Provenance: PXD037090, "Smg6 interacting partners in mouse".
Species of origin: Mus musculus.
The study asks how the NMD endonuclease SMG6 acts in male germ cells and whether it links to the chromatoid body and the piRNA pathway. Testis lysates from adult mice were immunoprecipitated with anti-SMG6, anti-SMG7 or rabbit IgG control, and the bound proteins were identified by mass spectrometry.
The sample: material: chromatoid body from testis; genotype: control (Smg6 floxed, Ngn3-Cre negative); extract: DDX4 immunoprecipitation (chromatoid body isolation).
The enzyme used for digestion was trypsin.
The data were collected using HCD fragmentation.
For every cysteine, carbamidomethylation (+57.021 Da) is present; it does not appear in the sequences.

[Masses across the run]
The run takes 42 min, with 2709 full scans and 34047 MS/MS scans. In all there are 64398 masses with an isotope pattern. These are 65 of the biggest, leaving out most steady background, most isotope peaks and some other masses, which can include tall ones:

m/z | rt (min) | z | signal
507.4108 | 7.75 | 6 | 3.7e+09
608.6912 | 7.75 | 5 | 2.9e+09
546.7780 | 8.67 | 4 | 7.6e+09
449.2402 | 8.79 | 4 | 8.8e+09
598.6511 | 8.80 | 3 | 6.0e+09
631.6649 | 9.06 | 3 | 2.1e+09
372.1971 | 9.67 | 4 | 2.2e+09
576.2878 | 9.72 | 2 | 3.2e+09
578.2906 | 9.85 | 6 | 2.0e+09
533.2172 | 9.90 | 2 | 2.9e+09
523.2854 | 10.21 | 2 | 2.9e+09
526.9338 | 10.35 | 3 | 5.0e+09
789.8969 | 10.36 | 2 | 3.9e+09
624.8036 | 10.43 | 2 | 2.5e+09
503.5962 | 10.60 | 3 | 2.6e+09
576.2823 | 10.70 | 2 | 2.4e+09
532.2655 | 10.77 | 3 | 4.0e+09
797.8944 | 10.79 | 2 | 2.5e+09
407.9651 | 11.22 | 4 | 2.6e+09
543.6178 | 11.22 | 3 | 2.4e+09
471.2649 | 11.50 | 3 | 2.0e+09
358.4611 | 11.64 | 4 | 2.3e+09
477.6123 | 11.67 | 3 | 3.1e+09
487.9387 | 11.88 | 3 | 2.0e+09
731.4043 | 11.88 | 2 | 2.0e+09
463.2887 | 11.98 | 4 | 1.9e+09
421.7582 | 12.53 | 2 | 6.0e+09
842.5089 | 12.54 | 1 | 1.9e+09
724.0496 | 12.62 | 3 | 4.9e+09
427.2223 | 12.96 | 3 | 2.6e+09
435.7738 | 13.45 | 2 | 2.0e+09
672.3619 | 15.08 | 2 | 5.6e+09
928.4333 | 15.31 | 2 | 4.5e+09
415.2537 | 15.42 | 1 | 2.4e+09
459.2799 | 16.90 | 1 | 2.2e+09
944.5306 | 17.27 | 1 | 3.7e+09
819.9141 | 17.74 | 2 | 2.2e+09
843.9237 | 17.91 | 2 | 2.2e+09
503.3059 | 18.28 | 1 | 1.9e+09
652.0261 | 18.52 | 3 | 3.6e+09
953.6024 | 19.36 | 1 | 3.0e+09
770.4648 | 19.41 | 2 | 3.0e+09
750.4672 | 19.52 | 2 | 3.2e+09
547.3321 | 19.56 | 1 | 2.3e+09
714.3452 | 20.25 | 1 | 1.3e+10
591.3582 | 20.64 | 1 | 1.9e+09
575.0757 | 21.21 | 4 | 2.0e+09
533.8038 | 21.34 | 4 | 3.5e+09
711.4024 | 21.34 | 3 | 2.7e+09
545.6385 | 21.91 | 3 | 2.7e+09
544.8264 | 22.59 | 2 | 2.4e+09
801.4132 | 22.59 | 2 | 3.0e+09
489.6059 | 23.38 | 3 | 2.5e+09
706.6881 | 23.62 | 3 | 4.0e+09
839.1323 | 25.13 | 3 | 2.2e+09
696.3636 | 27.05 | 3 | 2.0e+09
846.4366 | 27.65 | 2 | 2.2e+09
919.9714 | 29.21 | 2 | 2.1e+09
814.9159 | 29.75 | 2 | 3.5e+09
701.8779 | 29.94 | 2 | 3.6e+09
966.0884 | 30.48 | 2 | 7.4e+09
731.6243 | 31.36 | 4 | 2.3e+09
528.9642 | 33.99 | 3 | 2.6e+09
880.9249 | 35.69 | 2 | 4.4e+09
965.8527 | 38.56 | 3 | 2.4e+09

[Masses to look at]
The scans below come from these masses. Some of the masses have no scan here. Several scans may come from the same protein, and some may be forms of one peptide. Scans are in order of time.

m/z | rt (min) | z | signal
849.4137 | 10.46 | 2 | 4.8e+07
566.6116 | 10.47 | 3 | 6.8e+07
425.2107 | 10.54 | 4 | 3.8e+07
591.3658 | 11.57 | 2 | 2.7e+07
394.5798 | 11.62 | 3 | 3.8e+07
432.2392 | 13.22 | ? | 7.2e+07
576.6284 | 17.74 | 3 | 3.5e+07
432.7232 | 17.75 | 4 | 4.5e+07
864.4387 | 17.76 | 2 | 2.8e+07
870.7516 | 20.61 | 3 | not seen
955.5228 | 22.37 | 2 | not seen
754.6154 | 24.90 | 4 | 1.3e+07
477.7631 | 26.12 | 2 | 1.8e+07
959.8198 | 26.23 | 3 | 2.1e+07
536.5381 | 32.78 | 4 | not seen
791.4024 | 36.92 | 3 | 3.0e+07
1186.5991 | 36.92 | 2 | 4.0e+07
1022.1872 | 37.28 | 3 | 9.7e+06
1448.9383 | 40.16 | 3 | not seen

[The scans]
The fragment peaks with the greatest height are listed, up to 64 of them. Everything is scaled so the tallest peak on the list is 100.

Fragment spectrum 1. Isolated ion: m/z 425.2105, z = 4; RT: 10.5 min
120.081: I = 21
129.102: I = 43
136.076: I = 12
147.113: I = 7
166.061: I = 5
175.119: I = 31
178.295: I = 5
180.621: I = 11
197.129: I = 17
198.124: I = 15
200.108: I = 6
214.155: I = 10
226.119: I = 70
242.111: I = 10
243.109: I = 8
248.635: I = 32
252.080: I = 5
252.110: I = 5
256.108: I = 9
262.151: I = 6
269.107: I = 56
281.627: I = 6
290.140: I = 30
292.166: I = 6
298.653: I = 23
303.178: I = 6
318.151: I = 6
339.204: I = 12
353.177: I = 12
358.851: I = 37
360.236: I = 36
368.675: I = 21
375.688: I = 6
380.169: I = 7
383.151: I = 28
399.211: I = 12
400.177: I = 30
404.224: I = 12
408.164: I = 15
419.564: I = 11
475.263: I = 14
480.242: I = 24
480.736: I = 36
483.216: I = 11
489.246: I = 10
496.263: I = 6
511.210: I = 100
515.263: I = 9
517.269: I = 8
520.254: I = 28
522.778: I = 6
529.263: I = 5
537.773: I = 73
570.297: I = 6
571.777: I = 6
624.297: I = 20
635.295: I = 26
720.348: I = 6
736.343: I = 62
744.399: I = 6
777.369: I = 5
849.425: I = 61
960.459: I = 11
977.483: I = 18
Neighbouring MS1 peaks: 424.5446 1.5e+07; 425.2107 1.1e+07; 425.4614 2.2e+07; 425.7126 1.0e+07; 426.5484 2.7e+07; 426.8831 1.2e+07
Explained peaks:
- 175.119: y1
- 180.621: y3++
- 198.124: int. PQ-CO
- 226.119: int. PQ
- 243.109: int. NQ
- 252.110: int. HN
- 256.108: b4++
- 269.107: b2
- 318.151: y5++
- 339.204: int. QIP
- 358.851: y9+++
- 360.236: y3
- 368.675: y6++
- 380.169: int. HNQ
- 383.151: b3
- 475.263: y4
- 480.242: y8-H2O++
- 480.736: y8-NH3++
- 483.216: a4
- 489.246: y8++
- 511.210: b4
- 529.263: y9-NH3++
- 537.773: y9++
- 624.297: b5
- 635.295: y5
- 736.343: y6
- 849.425: y7
- 960.459: y8-NH3
- 977.483: y8
Interpretation: MHNQIPQITCDGKR (prob. 0.99)
Protein: ATP-dependent RNA helicase DDX1 (Ddx1, Q91VR5)

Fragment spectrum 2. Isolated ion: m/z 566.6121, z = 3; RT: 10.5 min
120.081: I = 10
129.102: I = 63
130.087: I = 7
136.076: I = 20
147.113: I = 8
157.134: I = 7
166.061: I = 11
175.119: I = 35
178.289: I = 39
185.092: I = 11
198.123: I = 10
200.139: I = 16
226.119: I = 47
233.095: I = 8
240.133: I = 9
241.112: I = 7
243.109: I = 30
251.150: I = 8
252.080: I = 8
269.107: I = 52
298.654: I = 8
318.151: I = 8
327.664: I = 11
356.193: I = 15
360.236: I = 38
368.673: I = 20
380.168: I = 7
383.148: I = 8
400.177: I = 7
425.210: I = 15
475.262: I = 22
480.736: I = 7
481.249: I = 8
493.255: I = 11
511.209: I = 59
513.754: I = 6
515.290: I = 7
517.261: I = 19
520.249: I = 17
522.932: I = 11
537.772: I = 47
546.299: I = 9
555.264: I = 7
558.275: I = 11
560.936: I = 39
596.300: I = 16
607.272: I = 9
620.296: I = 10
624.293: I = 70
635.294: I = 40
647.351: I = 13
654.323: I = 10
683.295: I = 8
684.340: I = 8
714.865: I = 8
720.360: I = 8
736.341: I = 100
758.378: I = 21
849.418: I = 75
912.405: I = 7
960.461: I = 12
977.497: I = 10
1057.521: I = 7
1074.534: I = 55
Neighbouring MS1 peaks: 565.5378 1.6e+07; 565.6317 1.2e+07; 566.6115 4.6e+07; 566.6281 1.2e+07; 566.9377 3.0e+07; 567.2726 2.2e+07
Same neutral mass as scan 1, at another charge and at about the same time. Shared peaks include scan 1's y1, y3, y4, y5, y5++, y6, y6++ and y9++.
Explained peaks:
- 175.119: y1
- 198.123: int. PQ-CO
- 226.119: int. PQ
- 241.112: a2
- 243.109: int. NQ
- 269.107: b2
- 318.151: y5++
- 356.193: int. NQI
- 360.236: y3
- 368.673: y6++
- 380.168: int. HNQ
- 383.148: b3
- 425.210: b7++
- 475.262: y4
- 480.736: y8-NH3++
- 493.255: int. HNQI
- 511.209: b4
- 522.932: y13+++
- 537.772: y9++
- 560.936: precursor-NH3+++
- 596.300: a5
- 607.272: b5-NH3
- 624.293: b5
- 635.294: y5
- 736.341: y6
- 849.418: precursor++
- 960.461: y8-NH3
- 1074.534: y9
Interpretation: MHNQIPQITCDGKR (prob. 0.99)
Protein: ATP-dependent RNA helicase DDX1 (Ddx1, Q91VR5)

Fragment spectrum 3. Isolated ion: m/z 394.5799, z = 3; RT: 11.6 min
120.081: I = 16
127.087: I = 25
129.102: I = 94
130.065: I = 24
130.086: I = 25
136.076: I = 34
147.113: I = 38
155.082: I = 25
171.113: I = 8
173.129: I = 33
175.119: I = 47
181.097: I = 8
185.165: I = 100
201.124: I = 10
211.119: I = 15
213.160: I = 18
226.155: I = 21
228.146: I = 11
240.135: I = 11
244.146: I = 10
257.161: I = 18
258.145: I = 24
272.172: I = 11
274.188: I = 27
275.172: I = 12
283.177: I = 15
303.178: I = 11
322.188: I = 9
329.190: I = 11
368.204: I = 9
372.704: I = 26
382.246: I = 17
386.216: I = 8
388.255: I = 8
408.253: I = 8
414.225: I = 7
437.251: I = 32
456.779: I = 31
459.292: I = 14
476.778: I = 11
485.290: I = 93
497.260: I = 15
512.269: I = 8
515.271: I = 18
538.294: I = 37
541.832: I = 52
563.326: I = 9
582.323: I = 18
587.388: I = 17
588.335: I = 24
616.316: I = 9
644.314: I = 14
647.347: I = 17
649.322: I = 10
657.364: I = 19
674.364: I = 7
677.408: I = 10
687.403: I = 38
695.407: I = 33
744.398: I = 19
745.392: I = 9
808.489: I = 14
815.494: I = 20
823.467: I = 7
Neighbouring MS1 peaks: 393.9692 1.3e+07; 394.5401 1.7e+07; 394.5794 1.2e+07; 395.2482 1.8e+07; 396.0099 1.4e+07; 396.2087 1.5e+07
Explained peaks:
- 129.102: y1-H2O
- 130.086: y1-NH3
- 147.113: y1
- 185.165: a2
- 213.160: b2
- 257.161: y2-H2O
- 258.145: y2-NH3
- 275.172: y2
- 283.177: int. GPK
- 382.246: int. GPKV
- 388.255: y3
- 408.253: y7++
- 456.779: y8++
- 459.292: y4
- 476.778: y9-NH3++
- 485.290: y9++
- 541.832: y10++
- 588.335: y5
- 687.403: y6
- 815.494: y7
Interpretation: VLGPKVEALQK (prob. 0.99)
Protein: Hepatoma-derived growth factor-related protein 2 (Hdgfl2, Q3UMU9)

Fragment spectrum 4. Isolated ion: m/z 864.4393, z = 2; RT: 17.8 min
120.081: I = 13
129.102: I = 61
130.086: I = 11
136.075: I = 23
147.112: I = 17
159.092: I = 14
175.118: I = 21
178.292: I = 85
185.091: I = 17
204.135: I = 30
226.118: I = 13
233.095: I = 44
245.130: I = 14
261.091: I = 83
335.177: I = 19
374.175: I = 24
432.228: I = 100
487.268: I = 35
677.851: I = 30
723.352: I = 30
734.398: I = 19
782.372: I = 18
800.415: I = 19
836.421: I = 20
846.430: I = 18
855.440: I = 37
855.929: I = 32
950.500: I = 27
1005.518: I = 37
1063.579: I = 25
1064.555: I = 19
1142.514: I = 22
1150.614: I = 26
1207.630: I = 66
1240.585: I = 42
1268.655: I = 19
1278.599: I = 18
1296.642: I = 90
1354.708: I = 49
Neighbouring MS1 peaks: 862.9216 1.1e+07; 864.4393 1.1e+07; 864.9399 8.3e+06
Explained peaks:
- 120.081: imm(F)
- 129.102: y1-H2O
- 130.086: y1-NH3
- 147.112: y1
- 204.135: y2
- 233.095: a2
- 245.130: int. ML
- 261.091: b2
- 335.177: y3
- 374.175: b3
- 432.228: y4
- 677.851: y13++
- 723.352: y7
- 734.398: y14++
- 782.372: b15-H2O++
- 855.440: precursor-H2O++
- 855.929: precursor-NH3++
- 950.500: y9
- 1005.518: b9
- 1063.579: y10
- 1150.614: y11
- 1207.630: y12
- 1268.655: a12
- 1296.642: b12
- 1354.708: y13
Interpretation: EMLFGSLARPGHPMGK (prob. 0.99)
Protein: Nardilysin (Nrdc, Q8BHG1)

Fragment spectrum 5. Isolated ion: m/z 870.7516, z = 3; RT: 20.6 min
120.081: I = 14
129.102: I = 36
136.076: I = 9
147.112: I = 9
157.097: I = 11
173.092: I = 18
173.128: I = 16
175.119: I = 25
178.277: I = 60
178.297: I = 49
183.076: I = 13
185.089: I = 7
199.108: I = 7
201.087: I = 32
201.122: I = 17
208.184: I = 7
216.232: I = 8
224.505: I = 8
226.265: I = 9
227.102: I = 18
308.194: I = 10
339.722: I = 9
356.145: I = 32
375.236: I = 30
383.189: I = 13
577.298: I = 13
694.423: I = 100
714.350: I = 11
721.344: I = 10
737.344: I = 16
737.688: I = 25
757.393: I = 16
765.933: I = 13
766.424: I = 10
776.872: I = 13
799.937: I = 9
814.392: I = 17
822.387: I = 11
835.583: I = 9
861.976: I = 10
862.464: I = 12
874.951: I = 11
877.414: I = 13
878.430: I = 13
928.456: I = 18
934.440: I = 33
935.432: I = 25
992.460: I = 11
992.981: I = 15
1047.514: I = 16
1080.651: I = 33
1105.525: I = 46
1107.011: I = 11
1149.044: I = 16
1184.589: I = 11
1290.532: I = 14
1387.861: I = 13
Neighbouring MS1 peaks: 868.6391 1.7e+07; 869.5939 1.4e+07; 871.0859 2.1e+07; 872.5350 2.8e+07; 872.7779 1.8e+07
Explained peaks:
- 136.076: imm(Y)
- 173.092: a2
- 175.119: y1
- 183.076: b2-H2O
- 201.087: b2
- 356.145: int. PEE
- 375.236: y3
- 383.189: b4-H2O
- 577.298: y5
- 714.350: y6
- 721.344: y12++
- 814.392: y14++
- 877.414: y7
- 878.430: y15++
- 934.440: y8
- 992.460: y17++
- 1047.514: y9
- 1105.525: y19++
- 1149.044: y20++
- 1184.589: y10
Interpretation: EALSPEEVQSVQEHLGYHSDSLR (prob. 0.99)
Protein: Anamorsin (Ciapin1, Q8WTY4)

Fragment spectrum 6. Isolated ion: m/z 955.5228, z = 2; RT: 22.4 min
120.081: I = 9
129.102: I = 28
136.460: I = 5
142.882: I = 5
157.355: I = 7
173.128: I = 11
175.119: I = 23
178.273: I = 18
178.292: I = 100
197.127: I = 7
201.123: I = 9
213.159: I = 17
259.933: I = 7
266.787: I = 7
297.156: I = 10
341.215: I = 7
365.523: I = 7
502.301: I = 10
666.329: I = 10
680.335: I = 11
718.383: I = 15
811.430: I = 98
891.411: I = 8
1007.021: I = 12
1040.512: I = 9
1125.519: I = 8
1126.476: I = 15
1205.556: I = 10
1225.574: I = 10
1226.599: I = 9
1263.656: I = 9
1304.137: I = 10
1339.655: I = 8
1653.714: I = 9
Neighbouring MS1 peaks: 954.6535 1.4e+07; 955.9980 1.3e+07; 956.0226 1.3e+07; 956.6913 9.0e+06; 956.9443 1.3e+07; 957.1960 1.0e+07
Explained peaks:
- 120.081: imm(F)
- 173.128: a2
- 175.119: y1
- 201.123: b2
- 666.329: b7
- 1125.519: b11
- 1226.599: b12
- 1339.655: b13
Interpretation: LSSGPHSSQPFTLAVLLR (prob. 0.55)
Protein: SH2 domain-containing protein 6 (Sh2d6, Q9D413), if the peptide is right

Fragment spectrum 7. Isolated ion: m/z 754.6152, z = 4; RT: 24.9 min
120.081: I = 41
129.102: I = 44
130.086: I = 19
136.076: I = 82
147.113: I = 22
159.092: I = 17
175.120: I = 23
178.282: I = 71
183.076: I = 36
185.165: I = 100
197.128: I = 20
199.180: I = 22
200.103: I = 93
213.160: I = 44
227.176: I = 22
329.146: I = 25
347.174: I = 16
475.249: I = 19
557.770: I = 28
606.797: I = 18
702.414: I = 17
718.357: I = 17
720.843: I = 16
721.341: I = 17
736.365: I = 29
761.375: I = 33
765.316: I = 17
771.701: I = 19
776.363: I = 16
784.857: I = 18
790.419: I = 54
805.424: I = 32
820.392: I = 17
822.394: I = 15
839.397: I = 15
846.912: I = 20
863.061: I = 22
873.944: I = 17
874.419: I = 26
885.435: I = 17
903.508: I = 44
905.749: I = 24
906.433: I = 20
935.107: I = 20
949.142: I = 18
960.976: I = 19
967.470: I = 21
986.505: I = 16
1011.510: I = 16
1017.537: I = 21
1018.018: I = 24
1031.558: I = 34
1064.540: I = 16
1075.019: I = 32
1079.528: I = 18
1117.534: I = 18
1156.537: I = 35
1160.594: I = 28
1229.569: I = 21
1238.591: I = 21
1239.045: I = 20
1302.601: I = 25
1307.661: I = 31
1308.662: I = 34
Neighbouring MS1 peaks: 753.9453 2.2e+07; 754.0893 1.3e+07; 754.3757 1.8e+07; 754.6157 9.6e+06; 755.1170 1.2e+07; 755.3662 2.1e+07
Explained peaks:
- 129.102: y1-H2O
- 130.086: y1-NH3
- 136.076: imm(Y)
- 147.113: y1
- 185.165: a2
- 213.160: b2
- 329.146: int. AQE
- 475.249: y4
- 846.912: y14++
- 935.107: y23+++
- 960.976: y16++
- 1075.019: y18++
- 1156.537: y19++
- 1229.569: y20-NH3++
- 1302.601: y21++
- 1308.662: y11
Interpretation: LVAQEYYEVLDHCSSILNKYDDNVK (prob. 0.90)
Protein: AH receptor-interacting protein (Aip, O08915)

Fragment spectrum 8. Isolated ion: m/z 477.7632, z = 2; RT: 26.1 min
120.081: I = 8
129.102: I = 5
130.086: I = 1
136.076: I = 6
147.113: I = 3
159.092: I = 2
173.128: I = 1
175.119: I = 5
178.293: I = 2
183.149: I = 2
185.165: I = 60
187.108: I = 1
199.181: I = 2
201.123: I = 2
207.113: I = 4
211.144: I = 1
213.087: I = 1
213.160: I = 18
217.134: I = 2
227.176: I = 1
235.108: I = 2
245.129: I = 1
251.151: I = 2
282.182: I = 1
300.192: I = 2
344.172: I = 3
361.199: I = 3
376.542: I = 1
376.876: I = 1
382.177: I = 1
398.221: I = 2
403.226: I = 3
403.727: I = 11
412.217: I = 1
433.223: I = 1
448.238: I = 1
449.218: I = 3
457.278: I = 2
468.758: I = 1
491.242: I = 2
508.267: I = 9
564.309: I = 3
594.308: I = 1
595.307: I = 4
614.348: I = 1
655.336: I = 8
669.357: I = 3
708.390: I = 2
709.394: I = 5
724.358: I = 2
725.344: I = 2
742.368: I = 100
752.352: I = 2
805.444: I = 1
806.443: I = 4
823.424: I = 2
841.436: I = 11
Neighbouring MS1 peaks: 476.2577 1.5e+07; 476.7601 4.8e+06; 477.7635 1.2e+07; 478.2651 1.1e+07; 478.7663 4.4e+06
Explained peaks:
- 120.081: imm(F)
- 159.092: imm(W)
- 175.119: y1
- 185.165: a2
- 187.108: int. VS
- 207.113: int. SF-CO
- 213.160: b2
- 235.108: int. SF
- 282.182: b3-H2O
- 300.192: b3
- 344.172: y2-NH3
- 361.199: y2
- 382.177: int. SFF
- 412.217: y6-H2O++
- 468.758: precursor-H2O++
- 491.242: y3-NH3
- 508.267: y3
- 655.336: y4
- 724.358: y5-H2O
- 725.344: y5-NH3
- 742.368: y5
- 823.424: y6-H2O
- 841.436: y6
Interpretation: LVSFFWR (prob. 0.99)
Protein: RNA helicase Mov10l1 (Mov10l1, D3YWG8)

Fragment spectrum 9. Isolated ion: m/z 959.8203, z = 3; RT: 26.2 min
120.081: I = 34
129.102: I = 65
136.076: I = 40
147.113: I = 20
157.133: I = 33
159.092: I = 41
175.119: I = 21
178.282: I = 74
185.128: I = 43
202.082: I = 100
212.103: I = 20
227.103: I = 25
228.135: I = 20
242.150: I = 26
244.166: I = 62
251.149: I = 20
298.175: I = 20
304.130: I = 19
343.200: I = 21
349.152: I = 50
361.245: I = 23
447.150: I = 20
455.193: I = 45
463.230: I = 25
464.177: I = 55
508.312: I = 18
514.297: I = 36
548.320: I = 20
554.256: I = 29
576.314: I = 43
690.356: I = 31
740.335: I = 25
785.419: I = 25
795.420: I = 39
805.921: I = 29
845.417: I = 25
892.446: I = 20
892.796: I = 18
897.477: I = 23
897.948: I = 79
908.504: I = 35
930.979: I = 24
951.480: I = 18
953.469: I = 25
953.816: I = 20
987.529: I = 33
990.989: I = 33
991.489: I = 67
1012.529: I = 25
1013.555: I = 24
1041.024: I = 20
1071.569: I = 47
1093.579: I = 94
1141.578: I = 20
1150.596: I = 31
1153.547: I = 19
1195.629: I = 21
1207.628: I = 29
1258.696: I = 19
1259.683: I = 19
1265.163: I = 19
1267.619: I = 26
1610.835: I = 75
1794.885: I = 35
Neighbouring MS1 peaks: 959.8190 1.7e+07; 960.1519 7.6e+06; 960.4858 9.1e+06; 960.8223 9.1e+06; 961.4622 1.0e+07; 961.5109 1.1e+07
Explained peaks:
- 120.081: imm(F)
- 129.102: y1-H2O
- 136.076: imm(Y)
- 147.113: y1
- 202.082: b2
- 349.152: b3
- 361.245: y3
- 447.150: b4-NH3
- 463.230: int. PDLH
- 464.177: b4
- 508.312: y4
- 576.314: int. PDLHL
- 795.420: y7
- 805.921: y14++
- 908.504: y8
- 953.469: precursor-H2O+++
- 953.816: precursor-NH3+++
- 987.529: y17++
- 1071.569: y9
- 1093.579: y19++
- 1141.578: y20-H2O++
- 1150.596: y20++
- 1610.835: y14
Interpretation: SNFDLNPDLHLPAENKYIATDFTLK picked at isotope +1 (prob. 0.95)
Protein: Nardilysin (Nrdc, Q8BHG1)

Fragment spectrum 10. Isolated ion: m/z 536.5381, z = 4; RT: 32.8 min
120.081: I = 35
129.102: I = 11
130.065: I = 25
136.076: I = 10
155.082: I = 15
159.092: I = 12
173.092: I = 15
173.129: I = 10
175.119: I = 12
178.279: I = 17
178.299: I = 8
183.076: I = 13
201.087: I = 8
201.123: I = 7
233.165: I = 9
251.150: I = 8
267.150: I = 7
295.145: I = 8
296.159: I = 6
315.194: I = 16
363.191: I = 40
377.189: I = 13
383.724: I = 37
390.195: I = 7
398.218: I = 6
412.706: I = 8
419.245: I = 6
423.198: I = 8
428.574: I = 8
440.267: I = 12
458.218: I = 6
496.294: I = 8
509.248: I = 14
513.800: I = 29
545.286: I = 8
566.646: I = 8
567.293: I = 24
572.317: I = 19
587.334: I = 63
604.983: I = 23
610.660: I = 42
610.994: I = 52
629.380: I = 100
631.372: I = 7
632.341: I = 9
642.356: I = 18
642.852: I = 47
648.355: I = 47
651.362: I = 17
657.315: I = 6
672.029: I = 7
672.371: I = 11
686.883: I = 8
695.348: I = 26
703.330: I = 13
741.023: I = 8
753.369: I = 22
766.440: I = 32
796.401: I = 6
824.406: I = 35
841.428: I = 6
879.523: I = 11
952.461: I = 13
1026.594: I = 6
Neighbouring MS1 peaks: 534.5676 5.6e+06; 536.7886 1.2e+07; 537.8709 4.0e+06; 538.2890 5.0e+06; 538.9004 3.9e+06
Explained peaks:
- 120.081: imm(F)
- 159.092: imm(W)
- 173.092: a2
- 175.119: y1
- 183.076: b2-H2O
- 201.087: b2
- 251.150: int. IH
- 267.150: int. FF-CO
- 295.145: int. FF
- 296.159: b3-H2O
- 315.194: y5++
- 377.189: b6-H2O++
- 383.724: y6++
- 398.218: int. FIH
- 412.706: b7-H2O++
- 419.245: y3
- 440.267: y7++
- 458.218: int. DRW
- 513.800: y8++
- 545.286: int. FFIH
- 567.293: b5-H2O
- 572.317: y13+++
- 587.334: y9++
- 610.660: y14+++
- 610.994: y14+++ isotope
- 629.380: y5
- 642.852: y10-NH3++
- 648.355: y15+++
- 651.362: y10++
- 672.029: y16+++
- 686.883: y11++
- 753.369: b6-H2O
- 766.440: y6
- 824.406: b7-H2O
- 879.523: y7
- 952.461: b8-H2O
- 1026.594: y8
Interpretation: EALDRWAQFFIHPLMIR (prob. 0.99)
Protein: Nardilysin (Nrdc, Q8BHG1)

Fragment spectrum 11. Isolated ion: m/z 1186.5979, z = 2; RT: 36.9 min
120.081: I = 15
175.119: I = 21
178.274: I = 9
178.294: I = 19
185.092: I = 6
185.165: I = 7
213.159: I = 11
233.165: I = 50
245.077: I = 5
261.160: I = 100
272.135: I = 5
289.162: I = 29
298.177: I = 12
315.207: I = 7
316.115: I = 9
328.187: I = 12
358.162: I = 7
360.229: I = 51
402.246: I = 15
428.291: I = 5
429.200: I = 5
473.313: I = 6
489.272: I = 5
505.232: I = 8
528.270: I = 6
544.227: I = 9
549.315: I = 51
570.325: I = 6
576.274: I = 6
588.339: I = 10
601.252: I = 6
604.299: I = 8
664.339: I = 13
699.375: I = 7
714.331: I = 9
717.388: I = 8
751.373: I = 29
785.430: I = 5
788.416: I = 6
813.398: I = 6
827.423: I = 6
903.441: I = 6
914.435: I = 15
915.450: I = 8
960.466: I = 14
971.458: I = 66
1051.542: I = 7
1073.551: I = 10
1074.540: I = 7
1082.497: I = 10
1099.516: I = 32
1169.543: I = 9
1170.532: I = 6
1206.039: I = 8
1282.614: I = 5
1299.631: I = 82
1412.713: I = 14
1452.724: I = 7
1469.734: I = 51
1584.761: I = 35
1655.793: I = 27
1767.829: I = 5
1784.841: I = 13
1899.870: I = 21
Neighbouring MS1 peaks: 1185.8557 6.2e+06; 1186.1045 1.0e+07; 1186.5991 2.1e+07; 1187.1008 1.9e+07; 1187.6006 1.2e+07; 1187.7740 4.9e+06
Explained peaks:
- 120.081: imm(F)
- 175.119: y1
- 185.165: int. LV-CO
- 213.159: int. LV
- 233.165: a2
- 245.077: int. DE
- 261.160: b2
- 272.135: y2-NH3
- 289.162: y2
- 316.115: int. DEA
- 328.187: int. VLD
- 358.162: int. LDE
- 360.229: b3
- 402.246: y3
- 429.200: int. LDEA
- 473.313: b4
- 549.315: y4
- 570.325: b5-H2O
- 588.339: b5
- 664.339: y5
- 699.375: b6-H2O
- 717.388: b6
- 751.373: y6
- 788.416: b7
- 903.441: b8
- 914.435: y7
- 960.466: b9
- 971.458: y8
- 1073.551: b10
- 1082.497: y9-NH3
- 1099.516: y9
- 1282.614: y11-NH3
- 1299.631: y11
- 1412.713: y12
- 1452.724: y13-NH3
- 1469.734: y13
- 1584.761: y14
- 1655.793: y15
- 1767.829: y16-NH3
- 1784.841: y16
- 1899.870: y17
Interpretation: FLVLDEADGLLSQGYSDFINR (prob. 0.90)
Protein: ATP-dependent RNA helicase DDX1 (Ddx1, Q91VR5)

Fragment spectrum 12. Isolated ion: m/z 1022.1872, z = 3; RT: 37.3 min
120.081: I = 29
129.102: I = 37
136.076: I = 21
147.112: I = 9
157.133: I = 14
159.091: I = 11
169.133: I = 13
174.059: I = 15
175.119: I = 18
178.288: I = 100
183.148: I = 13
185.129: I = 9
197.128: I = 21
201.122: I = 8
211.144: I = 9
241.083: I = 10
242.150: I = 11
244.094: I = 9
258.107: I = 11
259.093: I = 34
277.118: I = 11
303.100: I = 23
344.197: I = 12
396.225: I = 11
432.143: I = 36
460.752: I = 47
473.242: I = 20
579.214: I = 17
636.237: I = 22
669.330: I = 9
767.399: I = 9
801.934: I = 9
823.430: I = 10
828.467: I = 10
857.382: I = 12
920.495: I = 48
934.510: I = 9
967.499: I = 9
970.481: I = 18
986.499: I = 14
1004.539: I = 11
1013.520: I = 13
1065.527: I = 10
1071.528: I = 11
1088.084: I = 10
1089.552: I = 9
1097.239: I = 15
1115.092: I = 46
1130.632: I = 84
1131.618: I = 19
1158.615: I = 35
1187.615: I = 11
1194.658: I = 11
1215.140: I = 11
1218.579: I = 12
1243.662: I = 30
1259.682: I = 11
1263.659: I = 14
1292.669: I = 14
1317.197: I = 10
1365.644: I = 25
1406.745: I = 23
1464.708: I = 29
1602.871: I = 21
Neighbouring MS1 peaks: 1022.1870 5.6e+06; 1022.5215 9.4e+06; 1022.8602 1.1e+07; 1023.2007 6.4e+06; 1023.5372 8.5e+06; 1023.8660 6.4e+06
Explained peaks:
- 120.081: imm(F)
- 129.102: y1-H2O
- 147.112: y1
- 159.091: imm(W)
- 174.059: b1
- 303.100: b2
- 396.225: int. PGQL
- 432.143: b3
- 579.214: b4
- 636.237: b5
- 823.430: y14-H2O++
- 1115.092: y20++
- 1158.615: y21++
- 1215.140: y22++
- 1243.662: y23++
- 1317.197: y24++
Interpretation: (+42.01)-MEEFGISPGQLVAVFWDKSSPEEALKK (prob. 0.90)
Protein: Anamorsin (Ciapin1, Q8WTY4)

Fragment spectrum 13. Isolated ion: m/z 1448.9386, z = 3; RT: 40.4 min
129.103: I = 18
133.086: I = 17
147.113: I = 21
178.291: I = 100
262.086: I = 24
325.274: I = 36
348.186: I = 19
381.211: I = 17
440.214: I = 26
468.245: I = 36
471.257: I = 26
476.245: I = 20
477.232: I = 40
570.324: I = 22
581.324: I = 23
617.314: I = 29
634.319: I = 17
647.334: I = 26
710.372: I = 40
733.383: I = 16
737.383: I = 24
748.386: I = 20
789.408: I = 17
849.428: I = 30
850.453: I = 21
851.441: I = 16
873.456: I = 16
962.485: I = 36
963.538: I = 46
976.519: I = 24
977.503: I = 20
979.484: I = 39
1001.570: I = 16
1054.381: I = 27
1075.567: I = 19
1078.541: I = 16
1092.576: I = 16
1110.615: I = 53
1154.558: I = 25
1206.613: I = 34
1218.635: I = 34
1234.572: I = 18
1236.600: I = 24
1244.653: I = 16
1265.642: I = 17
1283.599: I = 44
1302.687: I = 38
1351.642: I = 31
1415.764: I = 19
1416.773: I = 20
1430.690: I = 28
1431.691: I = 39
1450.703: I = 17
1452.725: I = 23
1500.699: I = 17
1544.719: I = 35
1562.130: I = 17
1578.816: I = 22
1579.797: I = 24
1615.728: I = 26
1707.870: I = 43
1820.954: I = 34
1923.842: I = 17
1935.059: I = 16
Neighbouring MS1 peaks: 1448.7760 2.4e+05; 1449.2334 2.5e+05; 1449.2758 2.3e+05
Explained peaks: nothing assigned
Interpretation: no peptide assigned

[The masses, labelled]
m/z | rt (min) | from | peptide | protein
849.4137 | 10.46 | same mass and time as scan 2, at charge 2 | MHNQIPQITCDGKR | Ddx1
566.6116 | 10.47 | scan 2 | MHNQIPQITCDGKR | Ddx1
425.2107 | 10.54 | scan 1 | MHNQIPQITCDGKR | Ddx1
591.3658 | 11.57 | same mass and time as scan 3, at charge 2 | VLGPKVEALQK | Hdgfl2
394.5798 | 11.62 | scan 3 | VLGPKVEALQK | Hdgfl2
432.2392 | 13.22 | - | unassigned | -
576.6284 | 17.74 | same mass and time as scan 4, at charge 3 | EMLFGSLARPGHPMGK | Nrdc
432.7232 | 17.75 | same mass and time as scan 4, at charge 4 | EMLFGSLARPGHPMGK | Nrdc
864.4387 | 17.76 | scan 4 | EMLFGSLARPGHPMGK | Nrdc
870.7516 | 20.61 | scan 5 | EALSPEEVQSVQEHLGYHSDSLR | Ciapin1
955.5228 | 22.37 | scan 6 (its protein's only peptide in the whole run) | LSSGPHSSQPFTLAVLLR (uncertain) | Sh2d6, if the peptide is right (rests on one peptide)
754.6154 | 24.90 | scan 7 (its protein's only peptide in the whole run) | LVAQEYYEVLDHCSSILNKYDDNVK | Aip (rests on one peptide)
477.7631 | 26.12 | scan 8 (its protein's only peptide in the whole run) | LVSFFWR | Mov10l1 (rests on one peptide)
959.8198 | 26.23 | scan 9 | SNFDLNPDLHLPAENKYIATDFTLK picked at isotope +1 | Nrdc
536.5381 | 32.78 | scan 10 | EALDRWAQFFIHPLMIR | Nrdc
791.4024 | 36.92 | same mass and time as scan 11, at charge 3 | FLVLDEADGLLSQGYSDFINR | Ddx1
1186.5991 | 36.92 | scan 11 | FLVLDEADGLLSQGYSDFINR | Ddx1
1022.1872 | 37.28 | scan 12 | (+42.01)-MEEFGISPGQLVAVFWDKSSPEEALKK | Ciapin1
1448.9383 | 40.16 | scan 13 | unassigned | -

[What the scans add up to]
- Scans 1, 2 and 11: 2 peptides of ATP-dependent RNA helicase DDX1 (Ddx1, Q91VR5). These scans cover residues 366-400 of its 740 residues.
- Scans 4, 9 and 10: 3 peptides of Nardilysin (Nrdc, Q8BHG1). These scans cover residues 296-312, 338-353 and 657-681 of its 1161 residues.
- Scans 5 and 12: 2 peptides of Anamorsin (Ciapin1, Q8WTY4). These scans cover residues 1-27 and 133-155 of its 309 residues.